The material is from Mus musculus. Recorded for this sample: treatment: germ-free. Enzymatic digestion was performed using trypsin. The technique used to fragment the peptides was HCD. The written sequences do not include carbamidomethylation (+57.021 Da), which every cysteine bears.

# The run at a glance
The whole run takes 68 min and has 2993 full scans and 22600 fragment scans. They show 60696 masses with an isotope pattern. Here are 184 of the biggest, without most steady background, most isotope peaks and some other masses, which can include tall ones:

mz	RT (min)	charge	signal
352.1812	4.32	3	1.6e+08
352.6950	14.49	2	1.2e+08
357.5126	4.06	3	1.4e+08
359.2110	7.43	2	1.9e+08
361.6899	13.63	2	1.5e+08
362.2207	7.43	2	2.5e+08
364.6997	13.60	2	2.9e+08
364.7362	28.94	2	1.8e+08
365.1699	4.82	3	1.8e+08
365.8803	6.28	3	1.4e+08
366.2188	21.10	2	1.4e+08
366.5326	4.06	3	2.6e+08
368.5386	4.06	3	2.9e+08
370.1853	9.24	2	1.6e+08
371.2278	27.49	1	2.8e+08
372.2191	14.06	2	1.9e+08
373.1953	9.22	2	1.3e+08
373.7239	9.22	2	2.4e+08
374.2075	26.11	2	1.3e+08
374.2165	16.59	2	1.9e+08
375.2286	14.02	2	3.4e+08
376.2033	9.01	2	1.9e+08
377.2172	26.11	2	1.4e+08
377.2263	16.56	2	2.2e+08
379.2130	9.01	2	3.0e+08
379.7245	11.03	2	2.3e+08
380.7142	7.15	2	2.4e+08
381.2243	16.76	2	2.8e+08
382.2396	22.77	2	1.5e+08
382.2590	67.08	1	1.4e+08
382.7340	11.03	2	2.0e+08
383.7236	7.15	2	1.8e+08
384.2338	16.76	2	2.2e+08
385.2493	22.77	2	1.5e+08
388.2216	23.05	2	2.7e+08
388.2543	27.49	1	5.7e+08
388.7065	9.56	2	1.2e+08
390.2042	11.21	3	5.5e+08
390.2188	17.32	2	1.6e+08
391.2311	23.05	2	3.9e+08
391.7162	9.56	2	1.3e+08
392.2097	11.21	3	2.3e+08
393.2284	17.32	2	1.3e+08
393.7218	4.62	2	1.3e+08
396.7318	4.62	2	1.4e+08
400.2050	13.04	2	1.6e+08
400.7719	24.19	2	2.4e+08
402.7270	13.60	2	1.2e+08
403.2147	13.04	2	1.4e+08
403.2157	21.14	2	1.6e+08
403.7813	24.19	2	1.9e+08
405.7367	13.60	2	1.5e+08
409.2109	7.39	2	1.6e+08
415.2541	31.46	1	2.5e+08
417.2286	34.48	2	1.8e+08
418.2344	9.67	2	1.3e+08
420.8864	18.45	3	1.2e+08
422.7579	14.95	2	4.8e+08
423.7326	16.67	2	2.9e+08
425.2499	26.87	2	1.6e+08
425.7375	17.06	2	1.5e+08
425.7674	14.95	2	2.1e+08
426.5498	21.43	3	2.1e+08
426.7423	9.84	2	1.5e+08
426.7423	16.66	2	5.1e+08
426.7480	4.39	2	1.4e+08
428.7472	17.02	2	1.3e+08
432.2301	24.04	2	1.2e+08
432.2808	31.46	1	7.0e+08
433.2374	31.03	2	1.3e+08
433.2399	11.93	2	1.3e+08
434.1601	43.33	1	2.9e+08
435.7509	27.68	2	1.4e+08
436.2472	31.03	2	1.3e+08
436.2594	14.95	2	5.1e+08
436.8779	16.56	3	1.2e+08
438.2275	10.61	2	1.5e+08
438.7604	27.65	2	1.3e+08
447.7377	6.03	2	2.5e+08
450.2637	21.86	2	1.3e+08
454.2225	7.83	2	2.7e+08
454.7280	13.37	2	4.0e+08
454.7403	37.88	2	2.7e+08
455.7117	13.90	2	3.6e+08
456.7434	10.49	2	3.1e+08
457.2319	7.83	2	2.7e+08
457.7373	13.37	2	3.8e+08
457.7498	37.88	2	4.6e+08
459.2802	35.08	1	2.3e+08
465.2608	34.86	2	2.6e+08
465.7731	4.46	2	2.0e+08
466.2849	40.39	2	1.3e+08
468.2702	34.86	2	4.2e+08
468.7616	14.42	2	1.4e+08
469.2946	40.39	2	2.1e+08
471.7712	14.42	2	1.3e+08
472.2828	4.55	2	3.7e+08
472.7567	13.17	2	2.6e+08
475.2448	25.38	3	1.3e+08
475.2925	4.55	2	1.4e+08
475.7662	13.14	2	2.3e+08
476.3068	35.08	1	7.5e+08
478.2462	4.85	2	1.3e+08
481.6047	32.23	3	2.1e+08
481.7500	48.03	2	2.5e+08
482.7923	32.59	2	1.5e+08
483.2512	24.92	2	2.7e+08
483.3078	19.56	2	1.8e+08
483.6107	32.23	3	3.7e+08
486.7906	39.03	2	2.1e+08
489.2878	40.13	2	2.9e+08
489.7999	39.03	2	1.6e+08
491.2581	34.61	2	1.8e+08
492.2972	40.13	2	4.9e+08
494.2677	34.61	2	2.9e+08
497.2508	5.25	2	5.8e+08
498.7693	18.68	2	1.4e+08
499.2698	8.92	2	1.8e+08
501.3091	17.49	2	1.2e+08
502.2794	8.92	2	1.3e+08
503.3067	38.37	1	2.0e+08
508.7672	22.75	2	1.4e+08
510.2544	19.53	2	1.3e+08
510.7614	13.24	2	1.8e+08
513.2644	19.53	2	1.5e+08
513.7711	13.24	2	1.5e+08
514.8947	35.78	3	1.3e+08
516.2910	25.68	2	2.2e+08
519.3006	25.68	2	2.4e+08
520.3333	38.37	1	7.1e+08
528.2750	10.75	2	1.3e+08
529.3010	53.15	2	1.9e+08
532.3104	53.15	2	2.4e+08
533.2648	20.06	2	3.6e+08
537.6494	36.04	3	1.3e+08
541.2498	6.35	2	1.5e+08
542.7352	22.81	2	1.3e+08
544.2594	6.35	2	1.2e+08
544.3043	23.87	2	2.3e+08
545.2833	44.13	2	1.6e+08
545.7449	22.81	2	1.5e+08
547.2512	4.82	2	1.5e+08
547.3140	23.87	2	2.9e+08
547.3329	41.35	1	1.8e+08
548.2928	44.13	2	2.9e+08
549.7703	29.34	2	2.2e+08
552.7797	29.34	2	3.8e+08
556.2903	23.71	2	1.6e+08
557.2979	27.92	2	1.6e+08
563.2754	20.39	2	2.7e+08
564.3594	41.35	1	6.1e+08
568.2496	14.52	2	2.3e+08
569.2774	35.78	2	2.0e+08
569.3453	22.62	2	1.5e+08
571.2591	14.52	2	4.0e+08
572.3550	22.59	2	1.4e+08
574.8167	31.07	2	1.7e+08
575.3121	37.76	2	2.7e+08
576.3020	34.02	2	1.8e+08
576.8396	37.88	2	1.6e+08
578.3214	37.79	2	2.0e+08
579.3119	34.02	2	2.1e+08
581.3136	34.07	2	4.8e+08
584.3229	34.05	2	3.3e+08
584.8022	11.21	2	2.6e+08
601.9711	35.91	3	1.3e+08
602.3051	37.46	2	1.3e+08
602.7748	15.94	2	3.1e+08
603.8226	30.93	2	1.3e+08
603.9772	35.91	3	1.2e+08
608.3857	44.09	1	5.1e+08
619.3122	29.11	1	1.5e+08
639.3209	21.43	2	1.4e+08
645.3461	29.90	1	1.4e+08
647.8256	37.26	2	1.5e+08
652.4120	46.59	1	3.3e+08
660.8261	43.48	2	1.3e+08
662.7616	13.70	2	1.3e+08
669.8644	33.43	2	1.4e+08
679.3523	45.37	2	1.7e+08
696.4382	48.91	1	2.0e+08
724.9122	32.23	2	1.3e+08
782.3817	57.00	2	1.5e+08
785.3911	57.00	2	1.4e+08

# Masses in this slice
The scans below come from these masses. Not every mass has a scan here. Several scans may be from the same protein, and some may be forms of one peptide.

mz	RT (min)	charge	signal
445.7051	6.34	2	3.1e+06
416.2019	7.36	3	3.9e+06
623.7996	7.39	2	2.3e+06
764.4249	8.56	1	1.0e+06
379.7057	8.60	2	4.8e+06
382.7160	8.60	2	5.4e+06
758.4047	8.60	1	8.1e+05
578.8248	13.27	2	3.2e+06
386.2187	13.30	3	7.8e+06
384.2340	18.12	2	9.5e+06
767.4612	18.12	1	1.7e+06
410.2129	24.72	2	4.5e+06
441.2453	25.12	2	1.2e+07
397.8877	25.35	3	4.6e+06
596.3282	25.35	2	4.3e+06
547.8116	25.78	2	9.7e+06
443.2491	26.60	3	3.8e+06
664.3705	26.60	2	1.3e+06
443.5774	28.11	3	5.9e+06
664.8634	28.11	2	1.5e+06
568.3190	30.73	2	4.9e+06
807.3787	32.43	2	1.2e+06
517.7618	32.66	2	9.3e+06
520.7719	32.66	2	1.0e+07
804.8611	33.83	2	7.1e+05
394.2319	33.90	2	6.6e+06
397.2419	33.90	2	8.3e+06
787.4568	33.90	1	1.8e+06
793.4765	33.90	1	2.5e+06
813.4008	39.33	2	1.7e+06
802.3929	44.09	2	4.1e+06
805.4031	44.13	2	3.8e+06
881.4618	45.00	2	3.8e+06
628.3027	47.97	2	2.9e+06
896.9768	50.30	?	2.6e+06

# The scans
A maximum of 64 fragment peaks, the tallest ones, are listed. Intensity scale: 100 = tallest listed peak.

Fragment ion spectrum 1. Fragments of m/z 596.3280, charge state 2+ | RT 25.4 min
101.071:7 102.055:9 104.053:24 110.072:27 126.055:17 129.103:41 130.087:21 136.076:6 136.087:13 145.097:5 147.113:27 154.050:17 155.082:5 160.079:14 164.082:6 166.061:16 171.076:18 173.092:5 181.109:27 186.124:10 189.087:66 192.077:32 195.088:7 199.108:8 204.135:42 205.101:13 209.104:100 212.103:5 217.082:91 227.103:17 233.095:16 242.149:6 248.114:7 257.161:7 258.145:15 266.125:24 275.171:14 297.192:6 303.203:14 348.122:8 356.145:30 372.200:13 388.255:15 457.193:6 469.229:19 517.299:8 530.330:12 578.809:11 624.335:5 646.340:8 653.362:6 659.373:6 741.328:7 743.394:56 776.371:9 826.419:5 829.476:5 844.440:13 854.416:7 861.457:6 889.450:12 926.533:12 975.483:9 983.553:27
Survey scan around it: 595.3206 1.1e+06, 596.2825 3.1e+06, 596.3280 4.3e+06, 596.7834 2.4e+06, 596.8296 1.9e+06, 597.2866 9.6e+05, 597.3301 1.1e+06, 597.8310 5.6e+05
Sequence: AHGPGLEGGLVGK
Estimated confidence: very strong, 99%
Other candidates: -
What each peak is: 209.104 (b2), 204.135 (y2), 129.103 (y1-H2O), 983.553 (y11), 181.109 (a2), 110.072 (Imm-H), 147.113 (y1), 266.125 (b3), 130.087 (y1-NH3), 303.203 (y3), 530.330 (y6), 889.450 (b10), 926.533 (y10), 186.124 (y2-H2O), 776.371 (b9), 102.055 (Imm-E), 248.114 (b3-H2O), 861.457 (a10), 659.373 (y7), 829.476 (y9), 212.103 (int GPG)

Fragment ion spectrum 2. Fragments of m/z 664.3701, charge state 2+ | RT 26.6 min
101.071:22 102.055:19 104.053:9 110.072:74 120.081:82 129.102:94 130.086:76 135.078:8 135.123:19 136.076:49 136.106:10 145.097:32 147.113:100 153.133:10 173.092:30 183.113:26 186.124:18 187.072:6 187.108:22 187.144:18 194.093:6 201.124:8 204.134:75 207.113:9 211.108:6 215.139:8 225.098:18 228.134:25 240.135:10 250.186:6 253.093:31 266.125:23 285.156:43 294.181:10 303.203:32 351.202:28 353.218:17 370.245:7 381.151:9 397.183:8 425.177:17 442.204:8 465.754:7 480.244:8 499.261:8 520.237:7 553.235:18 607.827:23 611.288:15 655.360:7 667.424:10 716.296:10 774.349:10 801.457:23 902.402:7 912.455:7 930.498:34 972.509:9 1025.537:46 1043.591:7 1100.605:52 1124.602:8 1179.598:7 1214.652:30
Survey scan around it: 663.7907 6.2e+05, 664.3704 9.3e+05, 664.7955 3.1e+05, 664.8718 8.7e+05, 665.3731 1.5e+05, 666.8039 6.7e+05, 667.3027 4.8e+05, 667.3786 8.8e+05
Sequence: INGLENRVEVGK
Estimated confidence: very strong, 99%
Other candidates: -
What each peak is: 147.113 (y1), 129.102 (y1-H2O), 130.086 (y1-NH3), 204.134 (y2), 1100.605 (y10), 1025.537 (b9), 285.156 (b3), 930.498 (y8), 303.203 (y3), 1214.652 (y11), 228.134 (b2), 607.827 (y11++), 801.457 (y7), 187.108 (y2-NH3), 102.055 (Imm-E), 186.124 (y2-H2O), 1124.602 (b10), 499.261 (int ENRV), 1043.591 (y9), 465.754 (y8++), 655.360 (precursor-H2O++), 211.108 (b2-NH3)

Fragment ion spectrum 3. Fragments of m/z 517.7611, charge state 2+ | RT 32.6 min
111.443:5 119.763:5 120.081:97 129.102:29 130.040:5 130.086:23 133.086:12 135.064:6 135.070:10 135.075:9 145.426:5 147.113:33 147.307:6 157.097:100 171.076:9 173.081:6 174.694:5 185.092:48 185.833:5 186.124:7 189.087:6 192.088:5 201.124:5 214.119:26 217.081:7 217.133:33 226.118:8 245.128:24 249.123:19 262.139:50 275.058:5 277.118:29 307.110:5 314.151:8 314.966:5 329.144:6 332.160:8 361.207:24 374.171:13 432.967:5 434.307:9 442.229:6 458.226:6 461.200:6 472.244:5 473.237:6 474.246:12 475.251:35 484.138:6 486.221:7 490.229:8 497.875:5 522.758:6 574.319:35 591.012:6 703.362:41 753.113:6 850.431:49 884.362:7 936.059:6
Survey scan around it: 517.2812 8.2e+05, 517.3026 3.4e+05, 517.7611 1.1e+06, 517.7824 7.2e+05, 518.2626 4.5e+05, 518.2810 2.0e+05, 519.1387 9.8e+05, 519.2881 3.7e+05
Sequence: SPFEVNVDK
Estimated confidence: very strong, 99%
Other candidates: -
What each peak is: 157.097 (a2), 120.081 (Imm-F), 262.139 (y2), 850.431 (y7), 185.092 (b2), 703.362 (y6), 574.319 (y5), 475.251 (y4), 147.113 (y1), 217.133 (int PF-CO), 277.118 (int FE), 129.102 (y1-H2O), 214.119 (int VN), 245.128 (int PF), 361.207 (y3), 130.086 (y1-NH3), 249.123 (int FE-CO), 374.171 (int PFE), 474.246 (y8++), 332.160 (b3), 314.151 (b3-H2O), 490.229 (int FEVN), 186.124 (int VN-CO), 442.229 (int EVNV), 461.200 (b4), 329.144 (int NVD), 458.226 (y4-NH3), 473.237 (int PFEV)

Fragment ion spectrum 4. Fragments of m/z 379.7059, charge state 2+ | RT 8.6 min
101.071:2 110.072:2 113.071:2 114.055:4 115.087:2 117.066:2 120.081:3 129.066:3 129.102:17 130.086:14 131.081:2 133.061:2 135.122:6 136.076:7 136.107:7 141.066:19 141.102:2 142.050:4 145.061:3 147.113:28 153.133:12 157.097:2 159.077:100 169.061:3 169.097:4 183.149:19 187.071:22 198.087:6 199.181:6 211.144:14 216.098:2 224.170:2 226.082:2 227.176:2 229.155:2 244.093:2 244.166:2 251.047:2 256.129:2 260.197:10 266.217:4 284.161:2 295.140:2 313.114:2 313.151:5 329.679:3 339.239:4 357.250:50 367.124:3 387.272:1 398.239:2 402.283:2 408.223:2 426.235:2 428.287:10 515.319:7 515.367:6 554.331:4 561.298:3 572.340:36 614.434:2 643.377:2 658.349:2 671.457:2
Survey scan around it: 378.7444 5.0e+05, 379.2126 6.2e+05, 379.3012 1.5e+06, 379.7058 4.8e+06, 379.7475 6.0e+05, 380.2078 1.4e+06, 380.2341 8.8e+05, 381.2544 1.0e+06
Sequence: DAGSAPLK
Estimated confidence: very strong, 99%
Other candidates: -
What each peak is: 159.077 (a2), 357.250 (y3), 572.340 (y6), 147.113 (y1), 187.071 (b2), 183.149 (int PL-CO), 129.102 (y1-H2O), 211.144 (int PL), 130.086 (y1-NH3), 428.287 (y4), 260.197 (y2), 515.319 (y5), 313.151 (int GSAP), 169.097 (int AP), 339.239 (y3-H2O), 554.331 (y6-H2O), 129.066 (int AG), 169.061 (b2-H2O), 145.061 (int GS), 244.093 (b3), 141.102 (int AP-CO), 216.098 (a3), 226.082 (b3-H2O), 643.377 (y7), 256.129 (int SAP), 117.066 (int GS-CO), 313.114 (b4-H2O), 101.071 (int AG-CO)

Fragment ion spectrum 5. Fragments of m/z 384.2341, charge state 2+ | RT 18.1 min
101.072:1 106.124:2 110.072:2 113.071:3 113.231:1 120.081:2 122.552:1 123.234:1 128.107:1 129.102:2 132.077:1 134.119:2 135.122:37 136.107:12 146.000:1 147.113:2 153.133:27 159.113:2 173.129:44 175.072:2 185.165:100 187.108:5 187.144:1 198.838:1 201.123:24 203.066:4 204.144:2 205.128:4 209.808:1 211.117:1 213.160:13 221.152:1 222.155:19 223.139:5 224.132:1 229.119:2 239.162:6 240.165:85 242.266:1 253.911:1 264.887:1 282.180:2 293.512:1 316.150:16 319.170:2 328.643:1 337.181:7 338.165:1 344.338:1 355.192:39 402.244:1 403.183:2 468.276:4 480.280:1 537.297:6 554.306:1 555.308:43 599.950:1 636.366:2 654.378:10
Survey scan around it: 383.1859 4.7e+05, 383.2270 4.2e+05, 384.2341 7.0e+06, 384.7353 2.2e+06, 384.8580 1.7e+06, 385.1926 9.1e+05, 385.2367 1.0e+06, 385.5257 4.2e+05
Sequence: LVSIDSK(+6)
Estimated confidence: very strong, 99%
Other candidates: -
What each peak is: 185.165 (a2), 240.165 (y2), 173.129 (int SI-CO), 555.308 (y5), 355.192 (y3), 135.122 (y1-H2O), 153.133 (y1), 201.123 (int SI), 222.155 (y2-H2O), 316.150 (int SID), 213.160 (b2), 136.107 (y1-NH3), 654.378 (y6), 337.181 (y3-H2O), 537.297 (y5-H2O), 187.108 (int VS), 223.139 (y2-NH3), 203.066 (int DS), 468.276 (y4), 636.366 (y6-H2O), 159.113 (int VS-CO), 282.180 (b3-H2O), 229.119 (int ID), 175.072 (int DS-CO), 403.183 (int SIDS), 338.165 (y3-NH3)

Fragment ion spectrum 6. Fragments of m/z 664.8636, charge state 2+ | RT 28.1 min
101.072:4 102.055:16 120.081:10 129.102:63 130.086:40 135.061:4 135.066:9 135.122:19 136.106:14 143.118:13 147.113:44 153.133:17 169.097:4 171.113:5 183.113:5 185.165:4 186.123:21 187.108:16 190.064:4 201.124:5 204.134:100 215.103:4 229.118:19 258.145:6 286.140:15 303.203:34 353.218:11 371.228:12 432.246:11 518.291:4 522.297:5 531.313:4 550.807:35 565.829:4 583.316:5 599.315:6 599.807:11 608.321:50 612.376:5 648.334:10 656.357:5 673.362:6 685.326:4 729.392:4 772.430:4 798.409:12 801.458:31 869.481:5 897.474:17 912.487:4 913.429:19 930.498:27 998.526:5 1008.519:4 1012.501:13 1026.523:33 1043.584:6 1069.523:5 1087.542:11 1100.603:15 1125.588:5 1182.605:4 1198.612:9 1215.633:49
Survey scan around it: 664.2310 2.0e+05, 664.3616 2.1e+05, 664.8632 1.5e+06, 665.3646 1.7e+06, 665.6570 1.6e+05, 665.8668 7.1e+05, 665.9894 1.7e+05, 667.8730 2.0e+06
Compared with scan 2, the neutral mass is about 0.99 Da heavier. Recurring here: scan 2's y1, y2, y3, y7, y8, y9 and y10. Shifted by that mass: scan 2's b2 to 229.118, b3 to 286.140, b9 to 1026.523, b10 to 1125.588, y11 to 1215.633.
Sequence: IN(deam)GLENRVEVGK
Estimated confidence: very strong, 99%
Other candidates: -
What each peak is: 204.134 (y2), 129.102 (y1-H2O), 608.321 (y11++), 1215.633 (y11), 147.113 (y1), 130.086 (y1-NH3), 550.807 (y10++), 303.203 (y3), 1026.523 (b9), 801.458 (y7), 930.498 (y8), 186.123 (y2-H2O), 229.118 (b2), 897.474 (b8), 187.108 (y2-NH3), 102.055 (Imm-E), 286.140 (b3), 1100.603 (y10), 143.118 (int GL-CO), 798.409 (b7), 599.807 (y11-NH3++), 432.246 (y4), 1198.612 (y11-NH3), 258.145 (a3), 599.315 (y11-H2O++), 1043.584 (y9), 201.124 (a2), 1125.588 (b10), 869.481 (a8), 998.526 (a9), 171.113 (int GL), 522.297 (y9++), 1008.519 (b9-H2O), 1182.605 (b11), 531.313 (y5), 912.487 (y8-H2O)

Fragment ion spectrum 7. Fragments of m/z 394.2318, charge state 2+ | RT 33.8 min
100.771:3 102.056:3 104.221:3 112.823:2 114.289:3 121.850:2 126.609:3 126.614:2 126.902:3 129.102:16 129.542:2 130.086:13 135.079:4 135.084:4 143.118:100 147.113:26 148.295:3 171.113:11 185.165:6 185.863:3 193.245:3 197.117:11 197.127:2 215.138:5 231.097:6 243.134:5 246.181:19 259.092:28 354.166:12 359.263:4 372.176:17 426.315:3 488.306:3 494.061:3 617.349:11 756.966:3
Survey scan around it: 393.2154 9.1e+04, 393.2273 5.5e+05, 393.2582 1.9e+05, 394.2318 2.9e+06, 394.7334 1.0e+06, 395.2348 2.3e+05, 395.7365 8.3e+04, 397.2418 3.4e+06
Sequence: GLEELVK
Estimated confidence: very strong, 98%
Other candidates: -
What each peak is: 143.118 (a2), 259.092 (int EE), 147.113 (y1), 246.181 (y2), 372.176 (int LEE), 129.102 (y1-H2O), 130.086 (y1-NH3), 354.166 (int LEE-H2O), 171.113 (b2), 617.349 (y5), 231.097 (int EE-CO), 243.134 (int LE), 215.138 (int LE-CO), 359.263 (y3), 102.056 (Imm-E), 488.306 (y4)

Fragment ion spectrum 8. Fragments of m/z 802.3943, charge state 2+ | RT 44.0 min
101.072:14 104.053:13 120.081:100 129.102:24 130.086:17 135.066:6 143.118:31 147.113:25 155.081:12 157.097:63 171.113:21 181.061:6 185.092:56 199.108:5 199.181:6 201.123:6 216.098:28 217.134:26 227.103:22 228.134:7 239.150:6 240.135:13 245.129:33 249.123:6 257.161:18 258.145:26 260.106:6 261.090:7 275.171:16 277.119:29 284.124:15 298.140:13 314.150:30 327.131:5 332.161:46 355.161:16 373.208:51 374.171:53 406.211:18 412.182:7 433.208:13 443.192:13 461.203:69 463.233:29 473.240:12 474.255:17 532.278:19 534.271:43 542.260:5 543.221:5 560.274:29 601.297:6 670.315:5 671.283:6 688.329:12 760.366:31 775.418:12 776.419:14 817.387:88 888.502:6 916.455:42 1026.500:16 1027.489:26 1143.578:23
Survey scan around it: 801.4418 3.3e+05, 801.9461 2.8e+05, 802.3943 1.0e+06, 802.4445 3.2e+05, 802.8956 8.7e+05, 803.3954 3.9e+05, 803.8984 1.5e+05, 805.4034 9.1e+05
Sequence: SPFEVQVGPEAGMQK
Estimated confidence: very strong, 99%
Other candidates: -
What each peak is: 120.081 (Imm-F), 817.387 (y8), 461.203 (b4), 157.097 (a2), 185.092 (b2), 374.171 (int PFE), 332.161 (b3), 534.271 (y5), 916.455 (y9), 245.129 (int PF), 760.366 (y7), 314.150 (b3-H2O), 560.274 (b5), 277.119 (int FE), 463.233 (y4), 1027.489 (y10-NH3), 217.134 (int PF-CO), 258.145 (y2-NH3), 147.113 (y1), 129.102 (y1-H2O), 1143.578 (y11), 227.103 (int PE), 532.278 (a5), 257.161 (y2-H2O), 406.211 (y3), 130.086 (y1-NH3), 275.171 (y2), 1026.500 (y10-H2O), 355.161 (int GPEA), 284.124 (int GPE), 101.072 (Imm-Q), 433.208 (a4), 104.053 (Imm-M), 443.192 (b4-H2O), 298.140 (int PEA), 155.081 (int GP), 473.240 (int PFEV), 688.329 (b6), 228.134 (int VQ), 249.123 (int FE-CO), 601.297 (int PFEVQ), 260.106 (int MQ), 670.315 (b6-H2O), 199.108 (int PE-CO), 542.260 (b5-H2O)

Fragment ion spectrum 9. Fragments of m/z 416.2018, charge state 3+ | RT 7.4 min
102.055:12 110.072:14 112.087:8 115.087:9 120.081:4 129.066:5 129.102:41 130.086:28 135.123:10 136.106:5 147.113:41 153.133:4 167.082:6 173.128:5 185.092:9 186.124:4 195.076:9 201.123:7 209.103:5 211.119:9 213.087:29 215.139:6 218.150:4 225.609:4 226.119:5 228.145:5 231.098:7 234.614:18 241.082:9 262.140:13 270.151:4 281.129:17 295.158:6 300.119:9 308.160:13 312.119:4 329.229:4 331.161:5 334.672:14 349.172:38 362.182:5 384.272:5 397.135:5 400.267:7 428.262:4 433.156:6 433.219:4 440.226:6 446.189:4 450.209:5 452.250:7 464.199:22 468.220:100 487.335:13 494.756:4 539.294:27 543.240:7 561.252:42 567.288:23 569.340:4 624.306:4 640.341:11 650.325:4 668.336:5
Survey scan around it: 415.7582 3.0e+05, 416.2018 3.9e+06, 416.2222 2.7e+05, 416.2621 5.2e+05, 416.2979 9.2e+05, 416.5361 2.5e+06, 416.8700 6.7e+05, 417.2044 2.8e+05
Sequence: EEARVTPDSDK
Estimated confidence: very strong, 99%
Other candidates: -
What each peak is: 468.220 (b4-H2O), 561.252 (y5), 129.102 (y1-H2O), 147.113 (y1), 349.172 (y3), 213.087 (int PD), 130.086 (y1-NH3), 567.288 (b5-H2O), 464.199 (y4), 234.614 (b4-H2O++), 281.129 (y5++), 334.672 (b6-H2O++), 262.140 (y2), 102.055 (a1), 300.119 (int PDS), 241.082 (b2-H2O), 185.092 (int PD-CO), 112.087 (Imm-R-NH3), 231.098 (a2), 543.240 (y5-H2O), 201.123 (int VT), 668.336 (b6-H2O), 331.161 (y3-H2O), 173.128 (int VT-CO), 228.145 (int AR), 312.119 (b3-H2O), 446.189 (y4-H2O), 494.756 (y9++), 428.262 (int ARVT)

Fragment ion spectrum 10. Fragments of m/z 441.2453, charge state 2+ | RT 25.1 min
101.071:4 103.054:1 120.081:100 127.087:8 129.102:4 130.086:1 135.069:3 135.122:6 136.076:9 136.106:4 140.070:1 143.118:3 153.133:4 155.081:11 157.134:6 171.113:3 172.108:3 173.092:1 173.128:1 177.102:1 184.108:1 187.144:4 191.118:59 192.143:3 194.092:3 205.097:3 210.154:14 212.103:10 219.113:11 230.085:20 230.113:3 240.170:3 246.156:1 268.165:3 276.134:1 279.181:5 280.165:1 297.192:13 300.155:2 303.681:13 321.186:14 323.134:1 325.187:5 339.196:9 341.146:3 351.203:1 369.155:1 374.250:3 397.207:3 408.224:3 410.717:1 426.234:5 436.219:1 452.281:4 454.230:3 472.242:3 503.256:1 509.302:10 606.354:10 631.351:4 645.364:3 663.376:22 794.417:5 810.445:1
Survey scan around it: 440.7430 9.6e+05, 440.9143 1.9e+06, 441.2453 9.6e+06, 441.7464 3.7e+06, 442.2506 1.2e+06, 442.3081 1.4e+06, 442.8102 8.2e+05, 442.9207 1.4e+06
Sequence: AFGPGIEGK(+6)
Estimated confidence: very strong, 99%
Other candidates: -
What each peak is: 120.081 (Imm-F), 191.118 (a2), 663.376 (y7), 321.186 (y3-H2O), 210.154 (y2), 303.681 (y6++), 155.081 (int GP), 219.113 (b2), 212.103 (int GPG), 509.302 (y5), 606.354 (y6), 339.196 (y3), 127.087 (int GP-CO), 135.122 (y1-H2O), 325.187 (int GPGI), 153.133 (y1), 136.106 (y1-NH3), 452.281 (y4), 397.207 (int PGIE), 143.118 (int GI-CO), 268.165 (int PGI), 192.143 (y2-H2O), 454.230 (int PGIEG), 205.097 (int FG), 645.364 (y7-H2O), 171.113 (int GI), 300.155 (int GIE), 276.134 (b3), 177.102 (int FG-CO), 810.445 (y8)

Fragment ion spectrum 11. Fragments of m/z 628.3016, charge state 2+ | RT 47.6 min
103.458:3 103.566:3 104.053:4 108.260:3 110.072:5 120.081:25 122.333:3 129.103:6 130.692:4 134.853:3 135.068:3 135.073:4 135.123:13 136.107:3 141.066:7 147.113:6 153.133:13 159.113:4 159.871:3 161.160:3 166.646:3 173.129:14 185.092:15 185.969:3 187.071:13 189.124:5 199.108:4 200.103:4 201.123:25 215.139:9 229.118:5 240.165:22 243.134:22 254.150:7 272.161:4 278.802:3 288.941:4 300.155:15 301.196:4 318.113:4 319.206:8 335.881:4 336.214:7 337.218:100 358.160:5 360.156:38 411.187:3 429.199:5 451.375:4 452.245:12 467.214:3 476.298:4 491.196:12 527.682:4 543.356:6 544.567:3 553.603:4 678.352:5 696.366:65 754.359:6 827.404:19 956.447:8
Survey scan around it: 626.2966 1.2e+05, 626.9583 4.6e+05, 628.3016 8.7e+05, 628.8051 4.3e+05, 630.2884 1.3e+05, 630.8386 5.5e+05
Sequence: ADIEMPFDPSK(+6)
Estimated confidence: very strong, 99%
Other candidates: -
What each peak is: 337.218 (y3), 696.366 (y6), 360.156 (int PFD), 120.081 (Imm-F), 201.123 (int DI-CO), 243.134 (int IE), 240.165 (y2), 827.404 (y7), 300.155 (b3), 185.092 (int PS), 153.133 (y1), 135.123 (y1-H2O), 187.071 (b2), 452.245 (y4), 491.196 (int MPFD), 215.139 (int IE-CO), 319.206 (y3-H2O), 956.447 (y8), 229.118 (int DI), 678.352 (y6-H2O), 429.199 (b4), 358.160 (int DIE), 272.161 (a3), 104.053 (Imm-M), 411.187 (b4-H2O), 136.107 (y1-NH3)

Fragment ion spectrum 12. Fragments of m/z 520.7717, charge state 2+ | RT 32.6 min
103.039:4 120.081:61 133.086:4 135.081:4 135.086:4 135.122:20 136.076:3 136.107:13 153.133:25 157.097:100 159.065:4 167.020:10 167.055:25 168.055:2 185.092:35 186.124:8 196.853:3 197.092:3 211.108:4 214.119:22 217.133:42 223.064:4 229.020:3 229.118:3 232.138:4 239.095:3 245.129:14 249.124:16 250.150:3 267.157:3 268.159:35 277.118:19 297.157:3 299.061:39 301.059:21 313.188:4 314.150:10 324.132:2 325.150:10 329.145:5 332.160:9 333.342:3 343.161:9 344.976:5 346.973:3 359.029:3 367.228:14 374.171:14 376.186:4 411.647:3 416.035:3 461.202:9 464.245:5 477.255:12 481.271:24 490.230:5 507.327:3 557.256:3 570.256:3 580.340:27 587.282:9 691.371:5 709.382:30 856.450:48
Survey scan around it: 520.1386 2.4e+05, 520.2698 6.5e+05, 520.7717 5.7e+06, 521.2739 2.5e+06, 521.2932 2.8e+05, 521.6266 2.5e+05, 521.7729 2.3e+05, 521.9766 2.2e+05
Compared with scan 3, the neutral mass is about 6.02 Da heavier. Shared peaks include scan 3's b2, b3 and b4. Moved by the same mass: that scan's y1 to 153.133, y2 to 268.159, y3 to 367.228, y4 to 481.271, y5 to 580.340.
Sequence: SPFEVNVDK(+6)
Estimated confidence: very strong, 99%
Other candidates: -
What each peak is: 157.097 (a2), 120.081 (Imm-F), 856.450 (y7), 217.133 (int PF-CO), 185.092 (b2), 268.159 (y2), 709.382 (y6), 580.340 (y5), 153.133 (y1), 481.271 (y4), 214.119 (int VN), 135.122 (y1-H2O), 277.118 (int FE), 249.124 (int FE-CO), 245.129 (int PF), 367.228 (y3), 374.171 (int PFE), 136.107 (y1-NH3), 477.255 (y8++), 325.150 (int EVN-H2O), 314.150 (b3-H2O), 461.202 (b4), 343.161 (int EVN), 332.160 (b3), 587.282 (int PFEVN), 186.124 (int VN-CO), 464.245 (y4-NH3), 490.230 (int FEVN), 691.371 (y6-H2O), 329.145 (int NVD), 313.188 (int VNV), 376.186 (int FEV), 211.108 (int EV-H2O), 250.150 (y2-H2O), 229.118 (int EV)

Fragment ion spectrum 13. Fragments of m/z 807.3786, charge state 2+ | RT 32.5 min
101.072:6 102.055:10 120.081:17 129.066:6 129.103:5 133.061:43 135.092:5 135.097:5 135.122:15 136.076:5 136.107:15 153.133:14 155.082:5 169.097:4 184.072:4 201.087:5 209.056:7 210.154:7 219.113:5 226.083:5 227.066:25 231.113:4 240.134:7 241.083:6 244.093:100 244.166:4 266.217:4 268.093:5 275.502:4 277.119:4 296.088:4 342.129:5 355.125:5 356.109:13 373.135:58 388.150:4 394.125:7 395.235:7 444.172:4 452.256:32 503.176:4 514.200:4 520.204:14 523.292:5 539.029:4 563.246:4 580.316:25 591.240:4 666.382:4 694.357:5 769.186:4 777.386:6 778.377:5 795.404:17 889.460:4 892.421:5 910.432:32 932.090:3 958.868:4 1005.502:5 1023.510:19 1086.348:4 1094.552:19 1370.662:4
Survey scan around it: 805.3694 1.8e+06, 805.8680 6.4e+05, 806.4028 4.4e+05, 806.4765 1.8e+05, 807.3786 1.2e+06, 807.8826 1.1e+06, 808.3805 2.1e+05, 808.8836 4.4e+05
Sequence: DQEFAIDTNGAGGQGK(+6)
Estimated confidence: very strong, 99%
Other candidates: -
What each peak is: 244.093 (b2), 373.135 (b3), 910.432 (y10), 452.256 (y5), 227.066 (b2-NH3), 580.316 (y7), 1094.552 (y12), 1023.510 (y11), 795.404 (y9), 120.081 (Imm-F), 135.122 (y1-H2O), 136.107 (y1-NH3), 153.133 (y1), 520.204 (b4), 356.109 (b3-NH3), 102.055 (Imm-E), 395.235 (y4), 210.154 (y2), 129.066 (int GA), 101.072 (Imm-Q), 523.292 (y6), 892.421 (y10-H2O), 219.113 (int FA), 355.125 (b3-H2O), 694.357 (y8), 226.083 (b2-H2O), 1005.502 (y11-H2O), 778.377 (y9-NH3), 277.119 (int EF), 563.246 (a5), 591.240 (b5), 1370.662 (y14), 503.176 (b4-NH3)

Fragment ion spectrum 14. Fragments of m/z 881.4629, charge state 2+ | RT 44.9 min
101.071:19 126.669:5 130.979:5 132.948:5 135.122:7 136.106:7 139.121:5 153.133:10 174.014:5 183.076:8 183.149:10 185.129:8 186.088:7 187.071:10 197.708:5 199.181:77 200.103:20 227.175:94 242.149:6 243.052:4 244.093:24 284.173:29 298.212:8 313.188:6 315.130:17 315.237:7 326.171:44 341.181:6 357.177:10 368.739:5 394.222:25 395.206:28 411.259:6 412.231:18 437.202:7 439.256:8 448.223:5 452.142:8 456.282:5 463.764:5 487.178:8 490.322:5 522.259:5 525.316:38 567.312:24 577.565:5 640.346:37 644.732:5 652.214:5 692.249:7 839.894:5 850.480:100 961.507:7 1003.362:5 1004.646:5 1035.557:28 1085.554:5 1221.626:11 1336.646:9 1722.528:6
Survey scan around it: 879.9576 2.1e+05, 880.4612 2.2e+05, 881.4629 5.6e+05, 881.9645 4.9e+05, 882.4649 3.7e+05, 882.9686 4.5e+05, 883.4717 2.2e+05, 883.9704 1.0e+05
Sequence: ILAQDGEGQPIDIQMK(+6)
Estimated confidence: very strong, 99%
Other candidates: -
What each peak is: 850.480 (y7), 227.175 (b2), 199.181 (a2), 326.171 (int PID), 525.316 (y4), 640.346 (y5), 284.173 (y2), 1035.557 (y9), 395.206 (y3-NH3), 394.222 (y3-H2O), 244.093 (int QD), 567.312 (int PIDIQ), 200.103 (int AQ), 101.071 (Imm-Q), 412.231 (y3), 315.130 (int AQD), 1221.626 (y11), 153.133 (y1), 357.177 (int DIQ), 187.071 (int GE), 1336.646 (y12), 439.256 (int PIDI), 298.212 (b3), 185.129 (int LA), 961.507 (y8-NH3), 136.106 (y1-NH3), 186.088 (int GQ), 135.122 (y1-H2O), 242.149 (int IQ), 313.188 (int LAQ)

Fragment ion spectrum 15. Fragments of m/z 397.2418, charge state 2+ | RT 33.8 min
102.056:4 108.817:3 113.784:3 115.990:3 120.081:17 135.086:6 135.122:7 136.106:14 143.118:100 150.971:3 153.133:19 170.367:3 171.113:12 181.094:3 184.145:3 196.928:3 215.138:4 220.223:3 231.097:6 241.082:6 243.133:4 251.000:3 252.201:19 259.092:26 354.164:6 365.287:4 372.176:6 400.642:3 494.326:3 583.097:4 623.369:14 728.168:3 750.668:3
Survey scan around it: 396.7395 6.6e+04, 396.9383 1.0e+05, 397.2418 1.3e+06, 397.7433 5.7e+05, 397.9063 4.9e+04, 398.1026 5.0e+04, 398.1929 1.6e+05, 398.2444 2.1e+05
Compared with scan 7, the neutral mass is about 6.02 Da heavier. Shared peaks include that scan's b2. Moved by the same mass: scan 7's y1 to 153.133, y2 to 252.201, y3 to 365.287, y4 to 494.326, y5 to 623.369.
Sequence: GLEELVK(+6)
Estimated confidence: very strong, 99%
Other candidates: -
What each peak is: 143.118 (a2), 259.092 (int EE), 252.201 (y2), 153.133 (y1), 136.106 (y1-NH3), 623.369 (y5), 171.113 (b2), 135.122 (y1-H2O), 354.164 (int LEE-H2O), 231.097 (int EE-CO), 372.176 (int LEE), 241.082 (int EE-H2O), 243.133 (int LE), 215.138 (int LE-CO), 102.056 (Imm-E), 365.287 (y3), 494.326 (y4)

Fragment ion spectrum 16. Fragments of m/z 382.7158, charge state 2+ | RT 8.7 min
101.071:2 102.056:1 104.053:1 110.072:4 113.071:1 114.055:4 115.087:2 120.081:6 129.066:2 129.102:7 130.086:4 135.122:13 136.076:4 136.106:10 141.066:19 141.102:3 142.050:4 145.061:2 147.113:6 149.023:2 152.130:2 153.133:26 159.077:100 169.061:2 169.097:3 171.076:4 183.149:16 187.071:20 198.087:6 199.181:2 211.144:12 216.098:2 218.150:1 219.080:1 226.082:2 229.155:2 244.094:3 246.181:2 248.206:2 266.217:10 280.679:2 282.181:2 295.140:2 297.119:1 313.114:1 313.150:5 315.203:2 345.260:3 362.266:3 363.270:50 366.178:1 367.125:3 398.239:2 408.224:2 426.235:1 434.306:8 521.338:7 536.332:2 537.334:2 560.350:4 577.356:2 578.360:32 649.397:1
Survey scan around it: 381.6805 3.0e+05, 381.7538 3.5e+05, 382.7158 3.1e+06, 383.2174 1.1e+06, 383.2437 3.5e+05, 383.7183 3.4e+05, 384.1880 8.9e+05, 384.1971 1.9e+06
Relative to scan 4, this peptide measures about 6.02 Da heavier. Shared peaks include scan 4's b2 and b3. Moved by the same mass: scan 4's y1 to 153.133, y2 to 266.217, y3 to 363.270, y4 to 434.306, y5 to 521.338.
Sequence: DAGSAPLK(+6)
Estimated confidence: very strong, 99%
Other candidates: -
What each peak is: 159.077 (a2), 363.270 (y3), 578.360 (y6), 153.133 (y1), 187.071 (b2), 183.149 (int PL-CO), 135.122 (y1-H2O), 211.144 (int PL), 136.106 (y1-NH3), 266.217 (y2), 434.306 (y4), 521.338 (y5), 313.150 (int GSAP), 560.350 (y6-H2O), 169.097 (int AP), 141.102 (int AP-CO), 244.094 (b3), 345.260 (y3-H2O), 282.181 (int APL), 129.066 (int AG), 226.082 (b3-H2O), 216.098 (a3), 169.061 (b2-H2O), 248.206 (y2-H2O), 280.679 (y6-H2O++), 145.061 (int GS), 101.071 (int AG-CO), 313.114 (b4-H2O), 649.397 (y7)

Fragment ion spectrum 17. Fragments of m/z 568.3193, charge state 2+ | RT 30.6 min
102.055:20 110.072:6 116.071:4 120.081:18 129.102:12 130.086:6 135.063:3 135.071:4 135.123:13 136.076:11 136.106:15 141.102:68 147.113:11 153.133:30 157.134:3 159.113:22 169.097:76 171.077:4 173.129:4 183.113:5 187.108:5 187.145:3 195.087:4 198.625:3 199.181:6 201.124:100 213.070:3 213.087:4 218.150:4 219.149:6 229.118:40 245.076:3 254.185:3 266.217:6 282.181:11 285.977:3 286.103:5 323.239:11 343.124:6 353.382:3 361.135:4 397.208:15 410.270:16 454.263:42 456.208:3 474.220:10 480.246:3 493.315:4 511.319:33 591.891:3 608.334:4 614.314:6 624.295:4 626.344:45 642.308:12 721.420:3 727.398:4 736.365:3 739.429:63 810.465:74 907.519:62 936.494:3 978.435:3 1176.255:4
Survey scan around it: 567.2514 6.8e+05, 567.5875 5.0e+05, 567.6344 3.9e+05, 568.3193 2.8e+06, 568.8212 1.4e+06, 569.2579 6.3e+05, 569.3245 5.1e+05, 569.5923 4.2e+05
Sequence: VEPAIDTSGIK(+6)
Estimated confidence: very strong, 99%
Other candidates: -
What each peak is: 201.124 (a2), 169.097 (int PA), 810.465 (y8), 141.102 (int PA-CO), 739.429 (y7), 907.519 (y9), 626.344 (y6), 454.263 (y9++), 229.118 (b2), 511.319 (y5), 153.133 (y1), 102.055 (Imm-E), 410.270 (y4), 397.208 (b4), 136.106 (y1-NH3), 135.123 (y1-H2O), 323.239 (y3), 282.181 (int PAI), 266.217 (y2), 608.334 (y6-H2O), 361.135 (int DTSG), 721.420 (y7-H2O)

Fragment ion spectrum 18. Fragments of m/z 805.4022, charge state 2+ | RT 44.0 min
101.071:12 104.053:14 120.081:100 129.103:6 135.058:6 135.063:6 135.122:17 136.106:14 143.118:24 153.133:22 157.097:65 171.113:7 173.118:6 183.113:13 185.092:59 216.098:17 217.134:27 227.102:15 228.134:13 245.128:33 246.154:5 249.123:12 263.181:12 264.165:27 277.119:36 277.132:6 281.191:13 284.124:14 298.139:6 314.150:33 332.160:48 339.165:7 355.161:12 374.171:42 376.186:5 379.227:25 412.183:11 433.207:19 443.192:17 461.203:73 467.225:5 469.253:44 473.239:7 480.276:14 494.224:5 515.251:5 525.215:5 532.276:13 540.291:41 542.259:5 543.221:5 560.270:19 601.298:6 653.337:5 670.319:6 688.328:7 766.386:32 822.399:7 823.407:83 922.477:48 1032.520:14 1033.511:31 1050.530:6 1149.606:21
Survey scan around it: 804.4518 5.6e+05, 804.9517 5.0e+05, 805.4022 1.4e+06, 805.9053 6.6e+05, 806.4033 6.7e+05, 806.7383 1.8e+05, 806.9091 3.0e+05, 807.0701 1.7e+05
Against scan 8, the neutral mass is about 6.02 Da heavier. Shared peaks include scan 8's b2, b3, b4, b5 and b6. Moved by the same mass: scan 8's y1 to 153.133, y2 to 281.191, y4 to 469.253, y5 to 540.291, y7 to 766.386.
Sequence: SPFEVQVGPEAGMQK(+6)
Estimated confidence: very strong, 99%
Other candidates: -
What each peak is: 120.081 (Imm-F), 823.407 (y8), 461.203 (b4), 157.097 (a2), 185.092 (b2), 922.477 (y9), 332.160 (b3), 469.253 (y4), 374.171 (int PFE), 540.291 (y5), 277.119 (int FE), 314.150 (b3-H2O), 245.128 (int PF), 766.386 (y7), 1033.511 (y10-NH3), 217.134 (int PF-CO), 264.165 (y2-NH3), 153.133 (y1), 1149.606 (y11), 560.270 (b5), 433.207 (a4), 443.192 (b4-H2O), 135.122 (y1-H2O), 227.102 (int PE), 104.053 (Imm-M), 1032.520 (y10-H2O), 284.124 (int GPE), 136.106 (y1-NH3), 532.276 (a5), 281.191 (y2), 228.134 (int VQ), 249.123 (int FE-CO), 355.161 (int GPEA), 101.071 (Imm-Q), 263.181 (y2-H2O), 688.328 (b6), 473.239 (int PFEV), 1050.530 (y10), 298.139 (int PEA), 601.298 (int PFEVQ), 670.319 (b6-H2O), 376.186 (int FEV), 542.259 (b5-H2O)

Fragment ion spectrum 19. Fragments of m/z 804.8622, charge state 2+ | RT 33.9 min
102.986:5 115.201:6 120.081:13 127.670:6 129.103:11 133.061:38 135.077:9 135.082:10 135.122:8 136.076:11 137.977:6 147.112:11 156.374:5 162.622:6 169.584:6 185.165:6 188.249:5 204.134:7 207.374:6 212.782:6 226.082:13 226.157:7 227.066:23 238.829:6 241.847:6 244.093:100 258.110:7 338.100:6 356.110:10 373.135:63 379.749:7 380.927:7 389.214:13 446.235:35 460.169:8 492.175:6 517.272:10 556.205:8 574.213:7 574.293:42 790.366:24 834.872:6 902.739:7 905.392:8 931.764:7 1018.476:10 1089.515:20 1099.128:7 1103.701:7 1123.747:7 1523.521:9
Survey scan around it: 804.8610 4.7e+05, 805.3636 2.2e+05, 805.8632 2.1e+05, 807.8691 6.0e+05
Against scan 13, this peptide measures about 5.03 Da lighter. Shared peaks include scan 13's b2 and b3. Shifted by that mass: that scan's y9 to 790.366, y10 to 905.392, y11 to 1018.476, y12 to 1089.515.
Sequence: DQEFAIDTN(deam)GAGGQGK
Estimated confidence: very strong, 98%
Other candidates: -
What each peak is: 244.093 (b2), 373.135 (b3), 574.293 (y7), 446.235 (y5), 790.366 (y9), 227.066 (b2-NH3), 1089.515 (y12), 120.081 (Imm-F), 389.214 (y4), 226.082 (b2-H2O), 129.103 (y1-H2O), 147.112 (y1), 1018.476 (y11), 517.272 (y6), 356.110 (b3-NH3), 905.392 (y10), 574.213 (b5-NH3), 258.110 (int QE), 204.134 (y2)

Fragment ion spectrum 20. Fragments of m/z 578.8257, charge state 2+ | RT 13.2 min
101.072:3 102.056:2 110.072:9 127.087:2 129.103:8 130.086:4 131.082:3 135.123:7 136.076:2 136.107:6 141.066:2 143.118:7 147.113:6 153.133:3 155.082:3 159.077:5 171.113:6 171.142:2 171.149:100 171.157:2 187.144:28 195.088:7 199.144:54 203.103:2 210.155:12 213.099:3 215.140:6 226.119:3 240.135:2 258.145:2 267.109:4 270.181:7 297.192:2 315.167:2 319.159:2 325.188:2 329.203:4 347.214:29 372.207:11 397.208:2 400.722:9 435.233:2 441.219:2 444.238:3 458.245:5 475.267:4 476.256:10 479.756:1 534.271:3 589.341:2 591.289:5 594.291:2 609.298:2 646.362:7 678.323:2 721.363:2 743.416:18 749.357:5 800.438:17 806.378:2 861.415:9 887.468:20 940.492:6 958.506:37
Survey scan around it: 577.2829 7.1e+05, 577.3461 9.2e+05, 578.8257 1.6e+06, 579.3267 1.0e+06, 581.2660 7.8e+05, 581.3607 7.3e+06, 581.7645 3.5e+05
Sequence: VVASGPGLEHGK(+6)
Estimated confidence: very strong, 99%
Other candidates: -
What each peak is: 171.149 (a2), 199.144 (b2), 958.506 (y10), 347.214 (y3), 887.468 (y9), 743.416 (y7), 800.438 (y8), 210.155 (y2), 372.207 (y7++), 476.256 (y4), 400.722 (y8++), 110.072 (Imm-H), 646.362 (y6), 143.118 (int VA-CO), 195.088 (int HG), 270.181 (b3), 135.123 (y1-H2O), 171.113 (int VA), 136.107 (y1-NH3), 940.492 (y10-H2O), 458.245 (y4-H2O), 591.289 (int PGLEHG), 159.077 (int AS), 329.203 (y3-H2O), 267.109 (int EH), 131.082 (int AS-CO), 444.238 (y9++), 153.133 (y1), 155.082 (int GP), 534.271 (int PGLEH), 315.167 (int VASG), 589.341 (y5), 325.188 (int GPGL), 240.135 (int VAS-H2O), 435.233 (y9-H2O++), 102.056 (Imm-E), 141.066 (int AS-H2O), 258.145 (int VAS), 397.208 (int PGLE), 127.087 (int GP-CO), 479.756 (y10++)

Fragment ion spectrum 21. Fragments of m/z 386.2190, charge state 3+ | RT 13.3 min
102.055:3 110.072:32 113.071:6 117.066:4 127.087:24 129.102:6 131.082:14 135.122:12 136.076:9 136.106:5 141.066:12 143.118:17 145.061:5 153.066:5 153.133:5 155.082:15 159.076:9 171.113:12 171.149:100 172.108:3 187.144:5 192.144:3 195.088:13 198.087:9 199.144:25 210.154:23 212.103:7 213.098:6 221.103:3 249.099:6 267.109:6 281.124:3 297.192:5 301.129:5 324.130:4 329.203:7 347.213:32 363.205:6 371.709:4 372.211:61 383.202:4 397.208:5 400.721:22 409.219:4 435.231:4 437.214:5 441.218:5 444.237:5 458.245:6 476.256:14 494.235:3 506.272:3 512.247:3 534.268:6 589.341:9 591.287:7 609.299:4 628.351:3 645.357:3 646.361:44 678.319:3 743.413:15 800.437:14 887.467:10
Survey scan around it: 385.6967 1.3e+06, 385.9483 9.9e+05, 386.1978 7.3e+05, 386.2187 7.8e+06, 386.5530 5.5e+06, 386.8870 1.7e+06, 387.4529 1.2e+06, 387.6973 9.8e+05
The same neutral mass as scan 20, at another charge and at about the same time. Shared peaks include that scan's y5, y6, y7, y7++, y8, y8++, y9 and y9++.
Sequence: VVASGPGLEHGK(+6)
Estimated confidence: very strong, 99%
Other candidates: -
What each peak is: 171.149 (a2), 372.211 (y7++), 646.361 (y6), 110.072 (Imm-H), 347.213 (y3), 199.144 (b2), 127.087 (int GP-CO), 210.154 (y2), 400.721 (y8++), 143.118 (int VA-CO), 743.413 (y7), 155.082 (int GP), 131.082 (int AS-CO), 476.256 (y4), 800.437 (y8), 195.088 (int HG), 141.066 (int AS-H2O), 135.122 (y1-H2O), 171.113 (int VA), 887.467 (y9), 589.341 (y5), 159.076 (int AS), 329.203 (y3-H2O), 591.287 (int PGLEHG), 212.103 (int GPG), 363.205 (y7-H2O++), 267.109 (int EH), 249.099 (int EH-H2O), 458.245 (y4-H2O), 534.268 (int PGLEH), 437.214 (int GLEH), 136.106 (y1-NH3), 145.061 (int SG), 153.133 (y1), 444.237 (y9++), 397.208 (int PGLE), 117.066 (int SG-CO), 435.231 (y9-H2O++), 324.130 (int EHG), 628.351 (y6-H2O), 102.055 (Imm-E), 192.144 (y2-H2O)

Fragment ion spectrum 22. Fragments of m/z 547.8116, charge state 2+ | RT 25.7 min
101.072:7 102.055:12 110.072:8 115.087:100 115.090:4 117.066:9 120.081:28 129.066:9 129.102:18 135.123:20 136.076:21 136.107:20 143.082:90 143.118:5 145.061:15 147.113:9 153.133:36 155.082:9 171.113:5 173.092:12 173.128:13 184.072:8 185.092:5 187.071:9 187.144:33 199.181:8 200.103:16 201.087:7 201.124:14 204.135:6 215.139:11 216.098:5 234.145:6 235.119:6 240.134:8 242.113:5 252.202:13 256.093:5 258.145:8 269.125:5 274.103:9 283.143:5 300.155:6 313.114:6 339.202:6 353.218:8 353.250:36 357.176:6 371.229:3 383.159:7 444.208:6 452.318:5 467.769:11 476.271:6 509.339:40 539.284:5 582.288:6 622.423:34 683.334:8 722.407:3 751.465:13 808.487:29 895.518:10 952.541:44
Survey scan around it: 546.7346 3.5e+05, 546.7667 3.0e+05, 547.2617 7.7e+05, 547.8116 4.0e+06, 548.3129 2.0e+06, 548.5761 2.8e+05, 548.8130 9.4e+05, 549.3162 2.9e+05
Sequence: AAGSGELGVTVK(+6)
Estimated confidence: very strong, 99%
Other candidates: -
What each peak is: 115.087 (a2), 143.082 (b2), 952.541 (y10), 509.339 (y5), 353.250 (y3), 153.133 (y1), 622.423 (y6), 808.487 (y8), 135.123 (y1-H2O), 136.107 (y1-NH3), 200.103 (b3), 145.061 (int GS), 201.124 (int VT), 173.128 (int VT-CO), 751.465 (y7), 252.202 (y2), 102.055 (Imm-E), 467.769 (y10-H2O++), 895.518 (y9), 187.071 (int GE), 274.103 (int SGE), 117.066 (int GS-CO), 129.066 (int AG), 240.134 (int GVT-H2O), 258.145 (int GVT), 101.072 (int AG-CO), 357.176 (int GELG), 300.155 (int GEL), 171.113 (int LG), 269.125 (b4-H2O), 143.118 (int LG-CO), 256.093 (int SGE-H2O), 216.098 (int AGS), 452.318 (y4), 371.229 (int LGVT)

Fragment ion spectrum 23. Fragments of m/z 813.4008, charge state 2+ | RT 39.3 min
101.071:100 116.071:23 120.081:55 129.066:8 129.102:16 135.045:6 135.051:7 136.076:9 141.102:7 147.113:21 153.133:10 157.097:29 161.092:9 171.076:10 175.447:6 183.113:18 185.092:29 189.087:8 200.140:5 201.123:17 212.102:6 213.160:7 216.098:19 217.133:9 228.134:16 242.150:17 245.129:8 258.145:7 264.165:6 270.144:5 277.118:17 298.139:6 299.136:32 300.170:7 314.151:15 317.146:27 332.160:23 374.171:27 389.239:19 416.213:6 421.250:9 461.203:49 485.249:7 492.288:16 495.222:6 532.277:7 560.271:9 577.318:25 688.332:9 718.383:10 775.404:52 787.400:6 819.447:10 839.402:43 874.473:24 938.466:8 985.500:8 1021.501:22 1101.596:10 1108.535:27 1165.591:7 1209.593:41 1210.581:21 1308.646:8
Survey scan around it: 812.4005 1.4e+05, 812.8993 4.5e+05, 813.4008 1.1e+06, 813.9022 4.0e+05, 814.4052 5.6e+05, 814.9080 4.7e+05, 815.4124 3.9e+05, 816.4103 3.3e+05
Compared with scan 18, this peptide measures about 16.00 Da heavier. The peaks in common include that scan's b2, b3, b4, b5, b6 and y1. Moved by the same mass: that scan's y4 to 485.249, y8 to 839.402, y9 to 938.466, y11 to 1165.591.
Sequence: SPFEVQVGPEAGM(ox)QK(+6)
Estimated confidence: strong, 95%
Other candidates: -
What each peak is: 101.071 (Imm-Q), 120.081 (Imm-F), 775.404 (y8-CH4SO), 461.203 (b4), 839.402 (y8), 185.092 (b2), 157.097 (a2), 374.171 (int PFE), 874.473 (y9-CH4SO), 332.160 (b3), 492.288 (y5-CH4SO), 314.151 (b3-H2O), 1101.596 (y11-CH4SO), 718.383 (y7-CH4SO), 153.133 (y1), 688.332 (b6), 560.271 (b5), 421.250 (y4-CH4SO), 938.466 (y9), 532.277 (a5), 485.249 (y4), 1165.591 (y11), 298.139 (int PEA), 264.165 (y2-NH3), 787.400 (b7)
Further peaks fit a co-eluting peptide: TSQVTSSDLESTLEK, charge 2, m/z 812.90; its peaks: 147.113 (y1), 189.087 (b2), 317.146 (b3), 389.239 (y3), 416.213 (b4), 577.318 (y5), 819.447 (y7), 1021.501 (y9), 1108.535 (y10), 1308.646 (y12)

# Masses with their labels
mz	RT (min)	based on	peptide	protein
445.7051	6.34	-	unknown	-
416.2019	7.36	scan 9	EEARVTPDSDK	Flnb
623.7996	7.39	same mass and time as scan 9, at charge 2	EEARVTPDSDK	Flnb
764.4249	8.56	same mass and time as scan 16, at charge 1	DAGSAPLK(+6)	Flnb
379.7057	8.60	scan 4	DAGSAPLK	Flnb
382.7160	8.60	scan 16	DAGSAPLK(+6)	Flnb
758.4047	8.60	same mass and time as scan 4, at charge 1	DAGSAPLK	Flnb
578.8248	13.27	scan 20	VVASGPGLEHGK(+6)	Flnb
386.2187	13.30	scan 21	VVASGPGLEHGK(+6)	Flnb
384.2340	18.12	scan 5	LVSIDSK(+6)	Flnb (or a close relative)
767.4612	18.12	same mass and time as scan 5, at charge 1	LVSIDSK(+6)	Flnb (or a close relative)
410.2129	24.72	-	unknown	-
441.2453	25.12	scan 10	AFGPGIEGK(+6)	Flnb
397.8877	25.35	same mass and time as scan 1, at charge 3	AHGPGLEGGLVGK	Flnb
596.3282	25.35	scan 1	AHGPGLEGGLVGK	Flnb
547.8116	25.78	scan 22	AAGSGELGVTVK(+6)	Flnb
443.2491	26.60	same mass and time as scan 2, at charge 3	INGLENRVEVGK	Flnb
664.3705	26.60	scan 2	INGLENRVEVGK	Flnb
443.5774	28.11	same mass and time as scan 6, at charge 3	IN(deam)GLENRVEVGK	Flnb
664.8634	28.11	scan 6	IN(deam)GLENRVEVGK	Flnb
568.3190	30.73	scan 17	VEPAIDTSGIK(+6)	Flnb
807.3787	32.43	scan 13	DQEFAIDTNGAGGQGK(+6)	Flnb
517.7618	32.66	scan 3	SPFEVNVDK	Flnb
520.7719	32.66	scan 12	SPFEVNVDK(+6)	Flnb
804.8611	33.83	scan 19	DQEFAIDTN(deam)GAGGQGK	Flnb
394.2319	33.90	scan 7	GLEELVK	Flnb
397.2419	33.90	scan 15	GLEELVK(+6)	Flnb
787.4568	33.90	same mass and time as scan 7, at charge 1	GLEELVK	Flnb
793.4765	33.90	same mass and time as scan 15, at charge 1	GLEELVK(+6)	Flnb
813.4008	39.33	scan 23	SPFEVQVGPEAGM(ox)QK(+6)	Flnb
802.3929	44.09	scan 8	SPFEVQVGPEAGMQK	Flnb
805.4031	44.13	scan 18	SPFEVQVGPEAGMQK(+6)	Flnb
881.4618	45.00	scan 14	ILAQDGEGQPIDIQMK(+6)	Flnb
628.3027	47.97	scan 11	ADIEMPFDPSK(+6)	Flnb
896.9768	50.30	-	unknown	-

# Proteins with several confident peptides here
- Scans 1, 2, 3, 4, 5, 6, 7, 8, 9, 10, 11, 12, 13, 14, 15, 16, 17, 18, 19, 20, 21, 22 and 23: 15 peptides of Filamin-B (Flnb, Q80X90). These scans cover residues 94-100, 301-311, 341-349, 481-492, 496-502, 537-551, 674-697, 949-976, 1045-1057, 1125-1147 and 1222-1241 of its 2602 residues. 1 of the peptides could also come from a close relative.